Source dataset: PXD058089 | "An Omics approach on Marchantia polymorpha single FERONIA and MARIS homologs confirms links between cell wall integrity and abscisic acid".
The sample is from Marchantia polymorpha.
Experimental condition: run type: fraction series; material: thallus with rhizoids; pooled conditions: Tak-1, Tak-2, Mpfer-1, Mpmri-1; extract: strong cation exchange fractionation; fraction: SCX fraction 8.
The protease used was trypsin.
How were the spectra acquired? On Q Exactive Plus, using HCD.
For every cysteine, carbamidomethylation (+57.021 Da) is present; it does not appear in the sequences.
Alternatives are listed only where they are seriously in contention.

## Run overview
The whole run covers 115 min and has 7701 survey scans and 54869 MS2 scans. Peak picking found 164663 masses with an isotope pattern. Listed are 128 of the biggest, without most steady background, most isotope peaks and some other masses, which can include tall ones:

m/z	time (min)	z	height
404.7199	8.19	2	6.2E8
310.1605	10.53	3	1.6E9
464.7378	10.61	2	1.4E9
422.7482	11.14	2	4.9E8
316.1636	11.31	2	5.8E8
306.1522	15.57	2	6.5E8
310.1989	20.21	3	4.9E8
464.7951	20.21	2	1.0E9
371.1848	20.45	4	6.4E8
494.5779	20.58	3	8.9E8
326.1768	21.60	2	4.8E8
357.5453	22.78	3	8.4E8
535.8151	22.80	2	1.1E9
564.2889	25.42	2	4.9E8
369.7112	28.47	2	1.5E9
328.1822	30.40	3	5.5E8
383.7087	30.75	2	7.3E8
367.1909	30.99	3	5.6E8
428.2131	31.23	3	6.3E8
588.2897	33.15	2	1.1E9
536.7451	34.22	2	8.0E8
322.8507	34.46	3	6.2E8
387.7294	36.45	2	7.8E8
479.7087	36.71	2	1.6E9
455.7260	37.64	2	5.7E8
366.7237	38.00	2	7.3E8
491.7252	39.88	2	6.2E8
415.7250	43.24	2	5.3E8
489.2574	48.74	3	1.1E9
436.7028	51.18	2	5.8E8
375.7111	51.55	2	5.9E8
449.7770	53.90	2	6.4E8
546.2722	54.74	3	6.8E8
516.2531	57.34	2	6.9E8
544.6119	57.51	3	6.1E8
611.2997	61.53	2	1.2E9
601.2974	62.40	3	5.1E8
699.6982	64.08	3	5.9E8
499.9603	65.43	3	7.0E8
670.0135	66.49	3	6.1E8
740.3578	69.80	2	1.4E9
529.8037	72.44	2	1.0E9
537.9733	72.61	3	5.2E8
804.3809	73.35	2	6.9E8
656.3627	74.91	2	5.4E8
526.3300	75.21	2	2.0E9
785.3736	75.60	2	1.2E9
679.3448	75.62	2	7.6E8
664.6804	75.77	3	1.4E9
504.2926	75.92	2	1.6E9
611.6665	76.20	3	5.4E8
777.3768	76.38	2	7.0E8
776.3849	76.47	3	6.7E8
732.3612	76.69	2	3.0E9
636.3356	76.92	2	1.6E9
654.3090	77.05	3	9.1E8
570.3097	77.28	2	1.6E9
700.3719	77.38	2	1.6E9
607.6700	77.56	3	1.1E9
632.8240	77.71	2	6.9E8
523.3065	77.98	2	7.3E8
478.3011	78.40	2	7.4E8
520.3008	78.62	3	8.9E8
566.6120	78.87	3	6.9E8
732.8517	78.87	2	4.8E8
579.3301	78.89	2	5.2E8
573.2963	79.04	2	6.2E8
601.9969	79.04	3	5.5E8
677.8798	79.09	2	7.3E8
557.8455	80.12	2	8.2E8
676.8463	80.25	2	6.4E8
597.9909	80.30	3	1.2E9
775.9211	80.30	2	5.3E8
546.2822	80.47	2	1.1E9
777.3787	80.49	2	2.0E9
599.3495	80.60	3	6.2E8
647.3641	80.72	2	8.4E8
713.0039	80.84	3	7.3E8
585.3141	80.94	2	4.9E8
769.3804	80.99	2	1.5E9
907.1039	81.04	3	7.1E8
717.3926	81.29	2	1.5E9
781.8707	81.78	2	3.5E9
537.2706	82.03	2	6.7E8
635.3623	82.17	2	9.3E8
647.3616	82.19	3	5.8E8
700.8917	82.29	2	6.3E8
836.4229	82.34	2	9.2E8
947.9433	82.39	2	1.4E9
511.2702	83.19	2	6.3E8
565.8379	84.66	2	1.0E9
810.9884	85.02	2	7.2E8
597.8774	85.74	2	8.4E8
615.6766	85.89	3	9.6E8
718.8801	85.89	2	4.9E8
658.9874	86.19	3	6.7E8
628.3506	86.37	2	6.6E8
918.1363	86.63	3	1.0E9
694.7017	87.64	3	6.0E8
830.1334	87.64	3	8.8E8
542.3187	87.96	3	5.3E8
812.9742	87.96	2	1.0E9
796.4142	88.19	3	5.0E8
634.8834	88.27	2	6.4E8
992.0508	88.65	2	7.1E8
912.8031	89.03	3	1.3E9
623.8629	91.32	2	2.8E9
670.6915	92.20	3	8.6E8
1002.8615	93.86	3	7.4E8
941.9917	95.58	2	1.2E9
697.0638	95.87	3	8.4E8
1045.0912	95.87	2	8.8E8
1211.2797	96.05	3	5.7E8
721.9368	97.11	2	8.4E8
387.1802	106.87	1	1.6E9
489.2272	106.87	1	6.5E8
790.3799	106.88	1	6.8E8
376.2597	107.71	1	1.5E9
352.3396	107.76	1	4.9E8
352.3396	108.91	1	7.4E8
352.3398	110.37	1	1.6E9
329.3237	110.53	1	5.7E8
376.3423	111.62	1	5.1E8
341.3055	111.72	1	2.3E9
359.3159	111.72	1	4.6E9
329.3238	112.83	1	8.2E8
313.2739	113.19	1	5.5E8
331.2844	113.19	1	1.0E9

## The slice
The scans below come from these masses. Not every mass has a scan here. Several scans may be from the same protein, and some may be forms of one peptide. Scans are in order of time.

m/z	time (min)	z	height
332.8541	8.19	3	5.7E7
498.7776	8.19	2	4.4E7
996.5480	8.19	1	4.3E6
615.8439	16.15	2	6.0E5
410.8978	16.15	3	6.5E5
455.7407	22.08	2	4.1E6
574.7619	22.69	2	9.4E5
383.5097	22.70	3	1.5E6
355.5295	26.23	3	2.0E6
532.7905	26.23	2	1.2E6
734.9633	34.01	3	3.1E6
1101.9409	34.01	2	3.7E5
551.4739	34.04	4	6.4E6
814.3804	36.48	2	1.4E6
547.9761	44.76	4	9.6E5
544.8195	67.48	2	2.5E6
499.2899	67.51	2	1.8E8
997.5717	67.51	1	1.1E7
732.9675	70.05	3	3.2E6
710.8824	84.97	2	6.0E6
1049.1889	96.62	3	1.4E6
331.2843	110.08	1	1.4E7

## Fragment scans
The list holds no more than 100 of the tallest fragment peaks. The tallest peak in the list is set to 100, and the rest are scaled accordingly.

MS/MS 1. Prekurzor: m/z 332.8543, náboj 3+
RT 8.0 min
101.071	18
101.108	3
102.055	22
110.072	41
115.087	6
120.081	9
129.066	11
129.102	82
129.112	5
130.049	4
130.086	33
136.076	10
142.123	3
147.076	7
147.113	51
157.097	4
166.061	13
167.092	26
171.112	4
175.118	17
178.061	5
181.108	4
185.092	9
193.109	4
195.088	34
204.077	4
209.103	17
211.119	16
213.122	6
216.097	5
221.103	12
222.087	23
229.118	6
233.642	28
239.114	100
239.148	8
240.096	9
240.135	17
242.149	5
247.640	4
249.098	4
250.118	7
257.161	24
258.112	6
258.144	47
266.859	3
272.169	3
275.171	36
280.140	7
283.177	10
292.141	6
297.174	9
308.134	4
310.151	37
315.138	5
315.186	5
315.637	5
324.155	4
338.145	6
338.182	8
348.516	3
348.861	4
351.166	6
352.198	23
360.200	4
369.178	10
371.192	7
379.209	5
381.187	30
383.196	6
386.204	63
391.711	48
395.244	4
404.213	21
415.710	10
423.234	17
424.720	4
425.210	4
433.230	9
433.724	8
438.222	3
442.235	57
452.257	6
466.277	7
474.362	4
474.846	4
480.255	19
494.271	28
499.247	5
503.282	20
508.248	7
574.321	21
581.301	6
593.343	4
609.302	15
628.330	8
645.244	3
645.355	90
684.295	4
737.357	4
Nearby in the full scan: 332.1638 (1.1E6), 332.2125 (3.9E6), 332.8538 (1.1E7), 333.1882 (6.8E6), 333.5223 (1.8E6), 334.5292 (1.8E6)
Match: LTHAAVEQK (99%)
Labelled peaks: y1 147.113, y2 275.171, y3 404.213, y4 503.282, y5 574.321, y6 645.355, y7^2 391.711, y8^2 442.235, b3 352.198, b4 423.234, b5 494.271, b5^2 247.640, b6 593.343, b6^2 297.174, y1-H2O 129.102, y1-NH3 130.086, y2-H2O 257.161, y2-NH3 258.144, y3-H2O 386.204, y6-NH3 628.330, y7-NH3^2 383.196, y8-H2O^2 433.230, y8-NH3^2 433.724, a5 466.277, int AV 171.112, int HA-CO 181.108, int HA 209.103, int TH-CO 211.119, int TH-H2O 221.103, int VE 229.118, int TH 239.114, int AAV 242.149, int HAA 280.140, int THA-H2O 292.141, int THA 310.151, int AAVE 371.192, int HAAV 379.209, int THAA 381.187, Imm-Q 101.071, Imm-K 101.108, Imm-E 102.055, Imm-H 110.072

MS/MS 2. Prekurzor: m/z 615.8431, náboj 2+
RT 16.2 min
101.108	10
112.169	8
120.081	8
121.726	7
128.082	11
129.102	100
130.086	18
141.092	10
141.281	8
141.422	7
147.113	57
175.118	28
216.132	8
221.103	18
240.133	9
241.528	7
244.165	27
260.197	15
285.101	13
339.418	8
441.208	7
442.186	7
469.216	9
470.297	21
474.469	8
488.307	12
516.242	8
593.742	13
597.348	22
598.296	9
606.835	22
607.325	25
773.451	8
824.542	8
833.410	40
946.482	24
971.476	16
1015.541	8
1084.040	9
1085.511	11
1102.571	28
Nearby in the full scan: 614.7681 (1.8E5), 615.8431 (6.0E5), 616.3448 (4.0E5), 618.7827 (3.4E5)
Match: KSNQQNLGTIK (85%); or another sequence or form (15%)
Labelled peaks: y1 147.113, y2 260.197, y7 773.451, y9 1015.541, y10 1102.571, b2 216.132, b9 971.476, y1-H2O 129.102, y1-NH3 130.086, b4-NH3 441.208, a1 101.108, p-H2O^2 606.835, p-NH3^2 607.325

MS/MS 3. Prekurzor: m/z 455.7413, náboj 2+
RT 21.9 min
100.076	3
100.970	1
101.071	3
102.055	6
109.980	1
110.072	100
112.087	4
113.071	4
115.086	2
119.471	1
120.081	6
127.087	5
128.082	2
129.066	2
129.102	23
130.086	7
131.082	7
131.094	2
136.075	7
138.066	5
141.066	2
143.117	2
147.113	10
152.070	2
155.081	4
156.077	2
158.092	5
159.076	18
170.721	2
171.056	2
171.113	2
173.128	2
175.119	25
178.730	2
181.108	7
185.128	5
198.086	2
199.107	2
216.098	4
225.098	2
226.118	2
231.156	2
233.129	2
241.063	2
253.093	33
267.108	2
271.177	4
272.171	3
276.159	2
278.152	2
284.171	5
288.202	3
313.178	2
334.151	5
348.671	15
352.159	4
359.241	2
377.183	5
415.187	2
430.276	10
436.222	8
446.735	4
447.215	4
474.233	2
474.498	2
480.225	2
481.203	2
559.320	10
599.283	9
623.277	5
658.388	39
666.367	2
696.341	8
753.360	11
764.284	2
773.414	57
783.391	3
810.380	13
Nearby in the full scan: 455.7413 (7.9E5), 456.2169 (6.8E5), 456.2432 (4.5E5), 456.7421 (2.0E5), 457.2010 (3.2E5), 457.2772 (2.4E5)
Match: HDVEAALR (99%)
Labelled peaks: y1 175.119, y2 288.202, y3 359.241, y4 430.276, y5 559.320, y6 658.388, y7 773.414, b2 253.093, b3 352.159, b4 481.203, b6 623.277, y1-NH3 158.092, y2-NH3 271.177, b3-H2O 334.151, a2 225.098, p-H2O^2 446.735, int AL 185.128, Imm-E 102.055, Imm-H 110.072, Imm-R-NH3 112.087
Apparently also in the isolation window: TGGPYGTMK (2+, m/z 456.22): y1 147.113, b2 159.076, b3 216.098, y2 278.152, y4 436.222, y5 599.283, y6 696.341, y7 753.360, y8 810.380

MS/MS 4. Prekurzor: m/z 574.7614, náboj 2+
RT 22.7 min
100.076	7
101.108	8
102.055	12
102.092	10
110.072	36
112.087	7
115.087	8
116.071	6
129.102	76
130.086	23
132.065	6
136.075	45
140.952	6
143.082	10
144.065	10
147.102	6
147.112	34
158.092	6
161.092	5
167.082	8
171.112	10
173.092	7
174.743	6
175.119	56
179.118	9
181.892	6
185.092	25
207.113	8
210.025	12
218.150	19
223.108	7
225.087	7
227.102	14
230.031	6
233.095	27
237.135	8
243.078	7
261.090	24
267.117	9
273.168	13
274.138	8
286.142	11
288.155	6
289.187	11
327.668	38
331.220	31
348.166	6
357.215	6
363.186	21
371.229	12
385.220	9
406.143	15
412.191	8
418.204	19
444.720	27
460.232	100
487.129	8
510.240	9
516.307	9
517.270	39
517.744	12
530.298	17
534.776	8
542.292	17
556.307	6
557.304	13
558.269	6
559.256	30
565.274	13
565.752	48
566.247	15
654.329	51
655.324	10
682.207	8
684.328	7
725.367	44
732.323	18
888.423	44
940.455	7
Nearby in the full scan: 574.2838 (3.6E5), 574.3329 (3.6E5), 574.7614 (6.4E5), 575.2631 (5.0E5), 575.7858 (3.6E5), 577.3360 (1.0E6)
Match: EMYAHVNER (99%)
Labelled peaks: y1 175.119, y3 418.204, y4 517.270, y5 654.329, y5^2 327.668, y6 725.367, y6^2 363.186, y7 888.423, y7^2 444.720, y8^2 510.240, b2 261.090, y1-NH3 158.092, b2-H2O 243.078, b3-H2O 406.143, a1 102.055, a2 233.095, p-H2O^2 565.752, p-NH3^2 566.247, int HV 237.135, Imm-H 110.072, Imm-R-NH3 112.087, Imm-Y 136.075

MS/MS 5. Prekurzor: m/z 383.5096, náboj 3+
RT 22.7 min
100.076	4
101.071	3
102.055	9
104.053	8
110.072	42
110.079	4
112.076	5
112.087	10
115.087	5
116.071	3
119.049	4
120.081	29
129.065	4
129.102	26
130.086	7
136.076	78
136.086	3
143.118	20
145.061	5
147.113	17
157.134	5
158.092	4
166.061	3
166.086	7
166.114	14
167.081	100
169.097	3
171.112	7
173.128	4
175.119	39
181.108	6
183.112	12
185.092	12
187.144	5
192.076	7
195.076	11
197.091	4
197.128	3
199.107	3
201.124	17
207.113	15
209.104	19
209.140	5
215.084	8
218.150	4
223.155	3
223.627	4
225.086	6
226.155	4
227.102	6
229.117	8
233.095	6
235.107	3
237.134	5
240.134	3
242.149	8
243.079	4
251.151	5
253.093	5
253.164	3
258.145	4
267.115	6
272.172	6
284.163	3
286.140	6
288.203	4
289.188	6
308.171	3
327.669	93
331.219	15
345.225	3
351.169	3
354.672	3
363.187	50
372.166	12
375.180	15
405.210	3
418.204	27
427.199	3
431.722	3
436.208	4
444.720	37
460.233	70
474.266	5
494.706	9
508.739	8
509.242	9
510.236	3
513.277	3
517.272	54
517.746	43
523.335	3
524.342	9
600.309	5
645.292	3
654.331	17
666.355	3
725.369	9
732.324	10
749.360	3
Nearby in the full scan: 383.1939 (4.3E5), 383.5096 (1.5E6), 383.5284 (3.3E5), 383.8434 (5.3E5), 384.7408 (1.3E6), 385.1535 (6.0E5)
Same neutral mass as scan 4, at another charge and at about the same time. Recurring here: scan 4's y3, y4, y5, y5^2, y6, y6^2, y7^2 and y8^2.
Match: EMYAHVNER (99%)
Labelled peaks: y1 175.119, y3 418.204, y4 517.272, y5 654.331, y5^2 327.669, y6 725.369, y6^2 363.187, y7^2 444.720, y8^2 510.236, y1-NH3 158.092, y6-NH3^2 354.672, y7-NH3^2 436.208, b2-H2O 243.079, a1 102.055, a2 233.095, int AHV 308.171, int YAH 372.166, Imm-M 104.053, Imm-H 110.072, Imm-R-NH3 112.087, Imm-Y 136.076

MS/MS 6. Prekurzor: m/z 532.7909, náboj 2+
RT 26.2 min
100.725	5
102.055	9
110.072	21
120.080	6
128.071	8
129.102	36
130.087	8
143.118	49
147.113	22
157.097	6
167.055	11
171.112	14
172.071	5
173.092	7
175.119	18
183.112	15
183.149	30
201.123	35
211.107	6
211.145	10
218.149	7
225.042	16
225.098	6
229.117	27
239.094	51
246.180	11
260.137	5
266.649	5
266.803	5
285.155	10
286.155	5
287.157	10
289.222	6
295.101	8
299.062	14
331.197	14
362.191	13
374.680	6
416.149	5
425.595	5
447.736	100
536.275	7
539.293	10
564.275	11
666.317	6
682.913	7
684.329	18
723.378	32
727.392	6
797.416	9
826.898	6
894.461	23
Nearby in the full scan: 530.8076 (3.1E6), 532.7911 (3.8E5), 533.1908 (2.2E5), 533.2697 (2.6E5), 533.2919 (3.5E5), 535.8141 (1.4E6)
Match: GIPIESHPSK (99%)
Labelled peaks: y1 147.113, y3 331.197, y6 684.329, y7 797.416, y8 894.461, y8^2 447.736, b2 171.112, y1-H2O 129.102, y1-NH3 130.087, y6-H2O 666.317, a2 143.118, int PIESH 564.275, Imm-E 102.055, Imm-H 110.072

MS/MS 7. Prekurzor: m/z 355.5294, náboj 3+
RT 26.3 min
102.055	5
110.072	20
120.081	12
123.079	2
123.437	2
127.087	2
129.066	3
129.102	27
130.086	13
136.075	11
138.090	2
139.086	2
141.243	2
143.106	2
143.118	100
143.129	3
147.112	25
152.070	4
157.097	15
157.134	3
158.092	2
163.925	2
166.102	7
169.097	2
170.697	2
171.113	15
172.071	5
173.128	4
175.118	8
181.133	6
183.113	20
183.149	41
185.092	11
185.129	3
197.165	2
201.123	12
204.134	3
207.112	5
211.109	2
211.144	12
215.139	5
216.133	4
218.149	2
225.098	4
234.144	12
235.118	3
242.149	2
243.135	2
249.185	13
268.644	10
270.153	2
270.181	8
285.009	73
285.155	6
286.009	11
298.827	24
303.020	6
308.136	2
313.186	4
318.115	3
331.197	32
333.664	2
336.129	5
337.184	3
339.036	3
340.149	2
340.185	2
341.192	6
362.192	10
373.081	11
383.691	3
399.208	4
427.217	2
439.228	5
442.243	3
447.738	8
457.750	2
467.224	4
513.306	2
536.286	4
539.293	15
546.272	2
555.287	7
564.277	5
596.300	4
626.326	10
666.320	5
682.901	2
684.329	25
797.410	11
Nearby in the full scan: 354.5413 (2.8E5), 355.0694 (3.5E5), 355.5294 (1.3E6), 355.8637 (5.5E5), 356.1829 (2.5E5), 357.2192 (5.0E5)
The same neutral mass as scan 6, at another charge and at about the same time. The peaks in common include that scan's b2, y1, y3, y6, y7 and y8^2.
Match: GIPIESHPSK (99%)
Labelled peaks: y1 147.112, y2 234.144, y3 331.197, y3^2 166.102, y5 555.287, y6 684.329, y7 797.410, y7^2 399.208, y8^2 447.738, y8^3 298.827, b2 171.113, y1-H2O 129.102, y1-NH3 130.086, y2-H2O 216.133, y3-H2O 313.186, y3-H2O^2 157.097, y6-H2O 666.320, y6-H2O^2 333.664, y8-NH3^2 439.228, a2 143.118, int PIE 340.185, int PIES 427.217, int IESH 467.224, int PIESH 564.277, Imm-E 102.055, Imm-H 110.072

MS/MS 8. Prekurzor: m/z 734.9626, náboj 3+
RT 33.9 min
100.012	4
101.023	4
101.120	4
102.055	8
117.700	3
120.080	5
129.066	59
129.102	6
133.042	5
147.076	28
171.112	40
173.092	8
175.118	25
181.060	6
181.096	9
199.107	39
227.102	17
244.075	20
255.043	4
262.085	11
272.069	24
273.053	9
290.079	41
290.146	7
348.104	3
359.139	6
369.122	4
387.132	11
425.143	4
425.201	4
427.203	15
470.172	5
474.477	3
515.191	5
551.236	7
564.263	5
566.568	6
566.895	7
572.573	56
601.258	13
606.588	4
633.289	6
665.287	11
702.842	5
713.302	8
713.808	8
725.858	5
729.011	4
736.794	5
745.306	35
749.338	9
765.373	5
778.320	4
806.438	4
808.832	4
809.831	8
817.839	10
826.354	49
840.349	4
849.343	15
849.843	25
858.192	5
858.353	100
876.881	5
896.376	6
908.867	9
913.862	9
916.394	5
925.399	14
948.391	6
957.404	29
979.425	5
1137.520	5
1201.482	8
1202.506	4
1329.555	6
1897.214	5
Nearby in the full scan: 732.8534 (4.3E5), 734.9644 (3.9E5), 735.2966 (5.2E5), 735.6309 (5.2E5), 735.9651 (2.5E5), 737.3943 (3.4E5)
Match: ECPTPECGAGTFM[Oxidation]ANHHDR (99%)
Labelled peaks: y1 175.118, y2 290.146, y3 427.203, y4 564.263, y6 749.338, y7 896.376, y10^2 601.258, y12 1329.555, y12^2 665.287, y13^2 745.306, y14^2 809.831, y15^2 858.353, y16^2 908.867, y17^2 957.404, b2 290.079, b3 387.132, y10-CH4SO 1137.520, y12-CH4SO^2 633.289, y13-CH4SO^2 713.302, y13-NH3^2 736.794, y15-CH4SO^2 826.354, y15-H2O^2 849.343, y15-NH3^2 849.843, y16-CH4SO^2 876.881, y17-CH4SO^2 925.399, y17-H2O^2 948.391, b2-H2O 272.069, b3-H2O 369.122, b4-H2O 470.172, a1 102.055, a2 262.085, a3 359.139, int GA 129.066, int PT-CO 171.112, int PT-H2O 181.096, int PT 199.107, int PE 227.102, int PTPE 425.201, int PECGA 515.191, Imm-F 120.080, Imm-C(cam) 133.042, y13-CH4SO^2 isotope 713.808

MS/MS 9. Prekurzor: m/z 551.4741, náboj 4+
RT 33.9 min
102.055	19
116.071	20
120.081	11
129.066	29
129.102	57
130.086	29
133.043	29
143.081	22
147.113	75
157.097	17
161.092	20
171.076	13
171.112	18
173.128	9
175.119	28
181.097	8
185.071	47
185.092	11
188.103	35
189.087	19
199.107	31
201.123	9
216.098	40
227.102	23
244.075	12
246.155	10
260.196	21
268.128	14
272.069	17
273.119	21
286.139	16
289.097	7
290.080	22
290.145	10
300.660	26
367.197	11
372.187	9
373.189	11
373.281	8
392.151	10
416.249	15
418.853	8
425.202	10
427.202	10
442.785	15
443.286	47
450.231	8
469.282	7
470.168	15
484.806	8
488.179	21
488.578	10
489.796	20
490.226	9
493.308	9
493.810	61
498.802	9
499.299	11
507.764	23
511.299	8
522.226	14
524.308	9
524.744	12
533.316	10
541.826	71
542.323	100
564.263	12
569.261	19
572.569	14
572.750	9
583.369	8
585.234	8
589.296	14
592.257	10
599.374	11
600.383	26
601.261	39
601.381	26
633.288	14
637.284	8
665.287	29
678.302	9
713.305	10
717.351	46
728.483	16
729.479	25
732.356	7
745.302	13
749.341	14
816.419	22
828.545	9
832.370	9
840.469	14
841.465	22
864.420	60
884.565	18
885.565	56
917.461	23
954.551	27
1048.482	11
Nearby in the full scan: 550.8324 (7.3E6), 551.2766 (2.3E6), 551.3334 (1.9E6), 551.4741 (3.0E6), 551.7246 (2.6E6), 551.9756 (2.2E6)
The same neutral mass as scan 8, in a different charge state and at about the same time. Shared peaks include scan 8's y1, y2, y3, y4, y6, y10^2, y12^2 and y13^2.
Match: ECPTPECGAGTFM[Oxidation]ANHHDR (99%)
Labelled peaks: y1 175.119, y2 290.145, y3 427.202, y4 564.263, y5 678.302, y6 749.341, y8^2 522.226, y9^2 572.750, y10^2 601.261, y12^2 665.287, y13^2 745.302, y15^3 572.569, b2 290.080, b4 488.179, b5 585.234, y2-NH3 273.119, y8-CH4SO^2 490.226, y10-CH4SO^2 569.261, y10-H2O^2 592.257, y12-CH4SO^2 633.288, y13-CH4SO^2 713.305, b2-H2O 272.069, b4-H2O 470.168, a1 102.055, Imm-F 120.081, Imm-C(cam) 133.043
Apparently also in the isolation window: SPTVQDVEAR (2+, m/z 551.28): b2 185.092, y2 246.155, b3 286.139, y5 589.296, y6 717.351, y7 816.419, y8 917.461

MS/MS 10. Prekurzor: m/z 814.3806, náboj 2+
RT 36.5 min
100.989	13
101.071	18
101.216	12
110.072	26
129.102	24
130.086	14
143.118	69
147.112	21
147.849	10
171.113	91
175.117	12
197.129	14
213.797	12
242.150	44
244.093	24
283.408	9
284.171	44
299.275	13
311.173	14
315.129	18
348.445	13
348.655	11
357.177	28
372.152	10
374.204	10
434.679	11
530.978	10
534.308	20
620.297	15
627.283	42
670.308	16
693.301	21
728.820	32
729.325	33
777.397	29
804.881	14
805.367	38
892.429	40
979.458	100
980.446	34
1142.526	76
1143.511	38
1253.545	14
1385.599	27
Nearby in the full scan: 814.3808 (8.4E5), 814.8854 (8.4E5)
Match: unassigned

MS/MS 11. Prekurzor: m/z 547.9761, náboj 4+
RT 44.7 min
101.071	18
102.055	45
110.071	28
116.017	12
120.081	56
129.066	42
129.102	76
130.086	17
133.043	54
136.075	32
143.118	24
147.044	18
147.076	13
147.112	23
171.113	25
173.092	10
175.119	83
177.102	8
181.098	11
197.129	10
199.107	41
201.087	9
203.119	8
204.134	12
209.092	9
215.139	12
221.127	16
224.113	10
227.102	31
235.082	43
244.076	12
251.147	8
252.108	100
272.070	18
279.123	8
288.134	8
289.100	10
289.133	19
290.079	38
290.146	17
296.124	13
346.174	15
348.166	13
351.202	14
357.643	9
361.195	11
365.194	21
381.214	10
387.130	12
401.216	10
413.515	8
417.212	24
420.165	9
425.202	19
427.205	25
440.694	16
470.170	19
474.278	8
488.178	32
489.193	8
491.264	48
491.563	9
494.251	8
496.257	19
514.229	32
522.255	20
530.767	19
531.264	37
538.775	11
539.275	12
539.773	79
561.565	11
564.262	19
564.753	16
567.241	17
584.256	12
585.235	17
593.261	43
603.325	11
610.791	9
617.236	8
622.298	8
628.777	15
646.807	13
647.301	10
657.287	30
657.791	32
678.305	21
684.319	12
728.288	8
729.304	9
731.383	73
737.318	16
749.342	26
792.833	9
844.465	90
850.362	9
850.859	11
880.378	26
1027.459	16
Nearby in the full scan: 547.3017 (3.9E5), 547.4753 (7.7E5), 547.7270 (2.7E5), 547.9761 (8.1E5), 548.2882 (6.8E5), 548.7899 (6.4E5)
Match: ECPTPECGAGTFMANHHDR with an M+2 precursor (99%)
Labelled peaks: y1 175.119, y2 290.146, y3 427.205, y4 564.262, y5 678.305, y6 749.342, y7 880.378, y7^2 440.694, y8 1027.459, y8^2 514.229, y9^2 564.753, y10^2 593.261, y11^2 628.777, y12^2 657.287, y13^2 737.318, y15^2 850.362, y15^3 567.241, b2 290.079, b3 387.130, b4 488.178, b5 585.235, y10-H2O^2 584.256, y14-H2O^2 792.833, b2-H2O 272.070, b4-H2O 470.170, a1 102.055, int PTPE 425.202, Imm-H 110.071, Imm-F 120.081, Imm-C(cam) 133.043, y12^2 isotope 657.791, y15^2 isotope 850.859

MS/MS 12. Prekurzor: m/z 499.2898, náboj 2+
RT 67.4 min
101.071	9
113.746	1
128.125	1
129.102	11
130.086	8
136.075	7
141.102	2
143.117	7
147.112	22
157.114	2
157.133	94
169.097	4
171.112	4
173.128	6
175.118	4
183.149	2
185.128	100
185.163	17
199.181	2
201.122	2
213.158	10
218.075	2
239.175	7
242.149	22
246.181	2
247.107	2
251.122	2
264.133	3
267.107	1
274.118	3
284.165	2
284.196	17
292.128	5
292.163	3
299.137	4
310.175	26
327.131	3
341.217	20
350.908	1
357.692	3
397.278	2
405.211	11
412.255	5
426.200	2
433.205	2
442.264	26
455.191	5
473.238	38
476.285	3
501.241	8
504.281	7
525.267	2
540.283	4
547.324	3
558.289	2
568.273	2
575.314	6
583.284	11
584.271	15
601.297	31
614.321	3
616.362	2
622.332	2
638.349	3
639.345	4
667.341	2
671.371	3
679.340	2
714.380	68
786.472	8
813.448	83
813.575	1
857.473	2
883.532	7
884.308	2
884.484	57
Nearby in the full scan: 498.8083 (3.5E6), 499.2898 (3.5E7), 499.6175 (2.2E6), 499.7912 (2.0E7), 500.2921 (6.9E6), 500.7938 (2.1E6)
Match: LAVLQYYK (99%)
Labelled peaks: y1 147.112, y2 310.175, y3 473.238, y4 601.297, y5 714.380, y5^2 357.692, y6 813.448, y7 884.484, b2 185.128, b3 284.196, b4 397.278, y1-H2O 129.102, y1-NH3 130.086, y2-H2O 292.163, y4-H2O 583.284, y4-NH3 584.271, b6-NH3 671.371, a2 157.133, int AV-CO 143.117, int AV 171.112, int VL-CO 185.163, int VL 213.158, int LQ 242.149, int QY-CO 264.133, int QY 292.128, int YY-CO 299.137, int YY 327.131, int VLQ 341.217, int LQY 405.211, int AVLQ 412.255, int QYY 455.191, int VLQY 504.281, int LQYY 568.273, Imm-Q 101.071, Imm-Y 136.075

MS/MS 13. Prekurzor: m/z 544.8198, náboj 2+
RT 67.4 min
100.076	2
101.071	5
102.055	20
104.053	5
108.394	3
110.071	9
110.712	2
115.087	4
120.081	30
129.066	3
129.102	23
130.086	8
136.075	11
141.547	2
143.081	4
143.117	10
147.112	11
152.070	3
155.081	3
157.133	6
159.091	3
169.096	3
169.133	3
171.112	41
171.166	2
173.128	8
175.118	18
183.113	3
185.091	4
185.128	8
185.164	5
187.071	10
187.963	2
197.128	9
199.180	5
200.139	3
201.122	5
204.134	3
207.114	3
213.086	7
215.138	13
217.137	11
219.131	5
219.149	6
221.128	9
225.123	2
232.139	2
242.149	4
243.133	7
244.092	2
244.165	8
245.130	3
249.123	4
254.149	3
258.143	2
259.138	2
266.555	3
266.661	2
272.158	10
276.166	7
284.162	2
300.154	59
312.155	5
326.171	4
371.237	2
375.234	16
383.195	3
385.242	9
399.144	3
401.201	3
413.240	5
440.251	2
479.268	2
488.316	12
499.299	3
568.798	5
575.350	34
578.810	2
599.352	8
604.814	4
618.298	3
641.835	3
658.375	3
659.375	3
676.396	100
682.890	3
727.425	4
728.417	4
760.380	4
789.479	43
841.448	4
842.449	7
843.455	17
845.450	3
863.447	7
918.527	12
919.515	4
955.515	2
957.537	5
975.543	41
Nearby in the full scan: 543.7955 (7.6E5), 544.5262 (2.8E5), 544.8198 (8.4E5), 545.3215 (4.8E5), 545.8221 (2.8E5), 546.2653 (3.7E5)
Match: LGEITSIVTR (99%)
Labelled peaks: y1 175.118, y2 276.166, y3 375.234, y4 488.316, y5 575.350, y6 676.396, y7 789.479, y8 918.527, y9 975.543, b2 171.112, b3 300.154, b4 413.240, y2-NH3 259.138, y6-NH3 659.375, y9-H2O 957.537, y9-H2O^2 479.268, a2 143.117, a3 272.158, a4 385.242, int SI-CO 173.128, int SI-H2O 183.113, int GE 187.071, int IT-H2O 197.128, int SI 201.122, int IT 215.138, int EI-H2O 225.123, int EI 243.133, int GEIT 401.201, Imm-E 102.055

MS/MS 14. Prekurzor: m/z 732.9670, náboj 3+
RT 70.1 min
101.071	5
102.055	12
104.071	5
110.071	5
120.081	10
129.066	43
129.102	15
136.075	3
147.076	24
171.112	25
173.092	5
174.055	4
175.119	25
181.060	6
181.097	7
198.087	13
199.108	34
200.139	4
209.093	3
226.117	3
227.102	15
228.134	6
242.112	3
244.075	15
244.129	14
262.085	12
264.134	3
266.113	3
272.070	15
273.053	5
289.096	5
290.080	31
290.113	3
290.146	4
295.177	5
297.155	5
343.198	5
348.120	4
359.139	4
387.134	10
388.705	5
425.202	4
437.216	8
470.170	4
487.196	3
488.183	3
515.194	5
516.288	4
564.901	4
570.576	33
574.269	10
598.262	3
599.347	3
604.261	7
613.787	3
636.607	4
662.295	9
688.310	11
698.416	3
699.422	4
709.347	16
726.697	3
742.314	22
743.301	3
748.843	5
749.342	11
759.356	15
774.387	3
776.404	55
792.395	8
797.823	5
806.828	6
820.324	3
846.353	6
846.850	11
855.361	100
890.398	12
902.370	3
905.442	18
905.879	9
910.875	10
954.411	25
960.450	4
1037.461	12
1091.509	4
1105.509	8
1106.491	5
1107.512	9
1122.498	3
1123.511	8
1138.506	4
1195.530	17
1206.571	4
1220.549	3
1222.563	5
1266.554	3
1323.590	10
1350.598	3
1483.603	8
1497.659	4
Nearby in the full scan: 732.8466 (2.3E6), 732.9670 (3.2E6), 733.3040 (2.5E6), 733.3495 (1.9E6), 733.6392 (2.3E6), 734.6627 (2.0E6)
Match: ECPTPECGAGTFMANHFDR (99%)
Labelled peaks: y1 175.119, y2 290.146, y3 437.216, y4 574.269, y5 688.310, y6 759.356, y7 890.398, y8 1037.461, y9 1138.506, y10 1195.530, y10^2 598.262, y11 1266.554, y12 1323.590, y12^2 662.295, y13 1483.603, y13^2 742.314, y14^2 806.828, y15^2 855.361, y16^2 905.879, y16^3 604.261, y17^2 954.411, y17^3 636.607, b2 290.080, b3 387.134, b4 488.183, y14-H2O^2 797.823, y15-H2O^2 846.353, y15-NH3^2 846.850, b2-H2O 272.070, b4-H2O 470.170, a1 102.055, a2 262.085, a3 359.139, int GA-CO 101.071, int GA 129.066, int PT-CO 171.112, int PT-H2O 181.097, int PT 199.108, int PE-H2O 209.093, int PE 227.102, int CGA 289.096, int PTPE 425.202, int PECGA 515.194, Imm-H 110.071, Imm-F 120.081

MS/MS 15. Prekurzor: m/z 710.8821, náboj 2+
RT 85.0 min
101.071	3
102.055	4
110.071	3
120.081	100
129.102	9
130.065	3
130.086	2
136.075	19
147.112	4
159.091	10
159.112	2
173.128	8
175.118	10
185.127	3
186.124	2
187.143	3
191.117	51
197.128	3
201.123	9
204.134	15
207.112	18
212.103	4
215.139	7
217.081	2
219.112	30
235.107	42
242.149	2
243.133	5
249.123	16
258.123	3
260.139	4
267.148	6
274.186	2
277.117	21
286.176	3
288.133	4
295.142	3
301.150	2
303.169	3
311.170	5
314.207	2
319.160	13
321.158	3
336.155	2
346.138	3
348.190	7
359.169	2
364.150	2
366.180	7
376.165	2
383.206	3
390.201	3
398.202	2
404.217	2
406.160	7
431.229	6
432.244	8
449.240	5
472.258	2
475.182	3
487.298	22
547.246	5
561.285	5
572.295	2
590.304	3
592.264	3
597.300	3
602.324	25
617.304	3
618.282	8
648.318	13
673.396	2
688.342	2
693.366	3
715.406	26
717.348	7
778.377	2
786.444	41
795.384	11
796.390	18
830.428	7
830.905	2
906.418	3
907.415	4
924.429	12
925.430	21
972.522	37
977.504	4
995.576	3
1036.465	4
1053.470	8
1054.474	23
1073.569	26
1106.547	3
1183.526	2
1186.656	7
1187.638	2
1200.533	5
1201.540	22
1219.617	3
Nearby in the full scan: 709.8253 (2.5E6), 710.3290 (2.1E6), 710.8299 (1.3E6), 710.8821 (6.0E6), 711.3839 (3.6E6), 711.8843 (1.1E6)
Match: YALTWALN[Deamidated]NVVR (98%)
Labelled peaks: y1 175.118, y2 274.186, y4 487.298, y5 602.324, y6 715.406, y7 786.444, y8 972.522, y9 1073.569, y10 1186.656, b2 235.107, b3 348.190, b4 449.240, b4-H2O 431.229, b5-H2O 617.304, b6-H2O 688.342, a2 207.112, int ALT 286.176, int TWA 359.169, Imm-Y 136.075, Imm-W 159.091

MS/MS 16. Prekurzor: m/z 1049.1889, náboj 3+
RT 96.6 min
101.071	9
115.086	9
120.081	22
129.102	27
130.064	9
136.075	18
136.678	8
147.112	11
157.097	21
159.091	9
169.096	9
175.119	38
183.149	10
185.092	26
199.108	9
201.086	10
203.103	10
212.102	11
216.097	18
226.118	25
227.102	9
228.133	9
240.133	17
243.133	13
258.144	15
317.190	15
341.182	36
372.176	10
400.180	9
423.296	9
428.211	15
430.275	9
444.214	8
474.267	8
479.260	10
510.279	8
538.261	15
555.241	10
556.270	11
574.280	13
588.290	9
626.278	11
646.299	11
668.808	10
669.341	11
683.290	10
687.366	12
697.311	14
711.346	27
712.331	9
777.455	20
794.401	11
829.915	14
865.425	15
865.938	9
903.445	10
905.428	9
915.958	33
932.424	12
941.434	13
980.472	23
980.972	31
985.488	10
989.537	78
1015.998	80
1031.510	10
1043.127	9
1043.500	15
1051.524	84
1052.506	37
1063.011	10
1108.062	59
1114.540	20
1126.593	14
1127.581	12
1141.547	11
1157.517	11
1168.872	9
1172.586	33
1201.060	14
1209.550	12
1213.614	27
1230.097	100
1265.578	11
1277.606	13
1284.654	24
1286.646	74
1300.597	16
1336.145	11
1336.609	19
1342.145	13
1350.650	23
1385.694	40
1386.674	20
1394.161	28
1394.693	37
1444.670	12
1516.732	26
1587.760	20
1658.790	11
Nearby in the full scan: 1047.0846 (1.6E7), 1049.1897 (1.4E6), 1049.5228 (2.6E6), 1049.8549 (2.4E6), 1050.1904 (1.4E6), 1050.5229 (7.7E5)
Match: GVTTSQLDELAAETAAAMTASHPDYALLAAR (99%)
Labelled peaks: y1 175.119, y3 317.190, y4 430.275, y7 777.455, y9 989.537, y10 1126.593, y11 1213.614, y12 1284.654, y13 1385.694, y14 1516.732, y15 1587.760, y15^2 794.401, y16 1658.790, y16^2 829.915, y17^2 865.425, y18^2 915.958, y19^2 980.472, y20^2 1015.998, y21^2 1051.524, y22^2 1108.062, y23^2 1172.586, y24^2 1230.097, y25^2 1286.646, y26^2 1350.650, y27^2 1394.161, b2 157.097, b3 258.144, b6 574.280, b7 687.366, y25-H2O^2 1277.606, y26-NH3^2 1342.145, b3-H2O 240.133, b4-H2O 341.182, b5-H2O 428.211, b6-H2O 556.270, b7-H2O 669.341, a2 129.102, p-NH3^3 1043.500, int TT-H2O 185.092, int AE 201.086, int TT 203.103, int SQ 216.097, int EL 243.133, Imm-Q 101.071, Imm-Y 136.075, y19^2 isotope 980.972

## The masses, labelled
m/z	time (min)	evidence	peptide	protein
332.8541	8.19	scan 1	LTHAAVEQK	UspA domain-containing protein (A0A176W1T9)
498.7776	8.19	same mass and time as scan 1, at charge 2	LTHAAVEQK	UspA domain-containing protein (A0A176W1T9)
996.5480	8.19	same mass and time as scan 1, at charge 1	LTHAAVEQK	UspA domain-containing protein (A0A176W1T9)
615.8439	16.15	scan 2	KSNQQNLGTIK	Ribonucleoside-diphosphate reductase (A0A176WEY5)
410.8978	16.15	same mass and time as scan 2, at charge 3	KSNQQNLGTIK	Ribonucleoside-diphosphate reductase (A0A176WEY5)
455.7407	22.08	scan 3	HDVEAALR	Ribonucleoside-diphosphate reductase (A0A176WEY5)
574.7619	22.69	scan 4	EMYAHVNER	Ribonucleoside-diphosphate reductase (A0A176WEY5)
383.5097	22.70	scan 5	EMYAHVNER	Ribonucleoside-diphosphate reductase (A0A176WEY5)
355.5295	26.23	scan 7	GIPIESHPSK	Ribonucleoside-diphosphate reductase (A0A176WEY5)
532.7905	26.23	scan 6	GIPIESHPSK	Ribonucleoside-diphosphate reductase (A0A176WEY5)
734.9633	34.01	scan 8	ECPTPECGAGTFM[Oxidation]ANHHDR	Ubiquitin-like domain-containing protein (A0A176W5N6)
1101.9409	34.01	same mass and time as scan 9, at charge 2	ECPTPECGAGTFM[Oxidation]ANHHDR	Ubiquitin-like domain-containing protein (A0A176W5N6)
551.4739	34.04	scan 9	ECPTPECGAGTFM[Oxidation]ANHHDR	Ubiquitin-like domain-containing protein (A0A176W5N6)
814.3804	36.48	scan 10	unknown	-
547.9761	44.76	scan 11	ECPTPECGAGTFMANHHDR with an M+2 precursor	Ubiquitin-like domain-containing protein (A0A176W5N6)
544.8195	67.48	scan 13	LGEITSIVTR	Ribonucleoside-diphosphate reductase (A0A176WEY5)
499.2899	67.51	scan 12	LAVLQYYK	Ubiquitin-like domain-containing protein (A0A176W5N6)
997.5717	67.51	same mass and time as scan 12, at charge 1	LAVLQYYK	Ubiquitin-like domain-containing protein (A0A176W5N6)
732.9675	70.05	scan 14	ECPTPECGAGTFMANHFDR	a variant or close relative of Ubiquitin-like domain-containing protein (A0A176W5N6)
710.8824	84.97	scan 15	YALTWALN[Deamidated]NVVR	UspA domain-containing protein (A0A176W1T9)
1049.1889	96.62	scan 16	GVTTSQLDELAAETAAAMTASHPDYALLAAR	Ribonucleoside-diphosphate reductase (A0A176WEY5)
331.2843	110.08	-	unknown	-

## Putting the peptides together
- Scans 1 and 15: 2 peptides of UspA domain-containing protein (AXG93_3817s1360, A0A176W1T9). These scans cover residues 168-179 and 261-269 of its 313 residues.
- Scans 2, 3, 4, 5, 6, 7, 13 and 16: 6 peptides of Ribonucleoside-diphosphate reductase (AXG93_1629s1110, A0A176WEY5). These scans cover residues 53-83, 103-111, 184-191, 417-427, 462-471 and 488-497 of its 1455 residues.
- Scans 8, 9, 11, 12 and 14: 3 peptides of Ubiquitin-like domain-containing protein (AXG93_1881s1230, A0A176W5N6) or of its close relatives.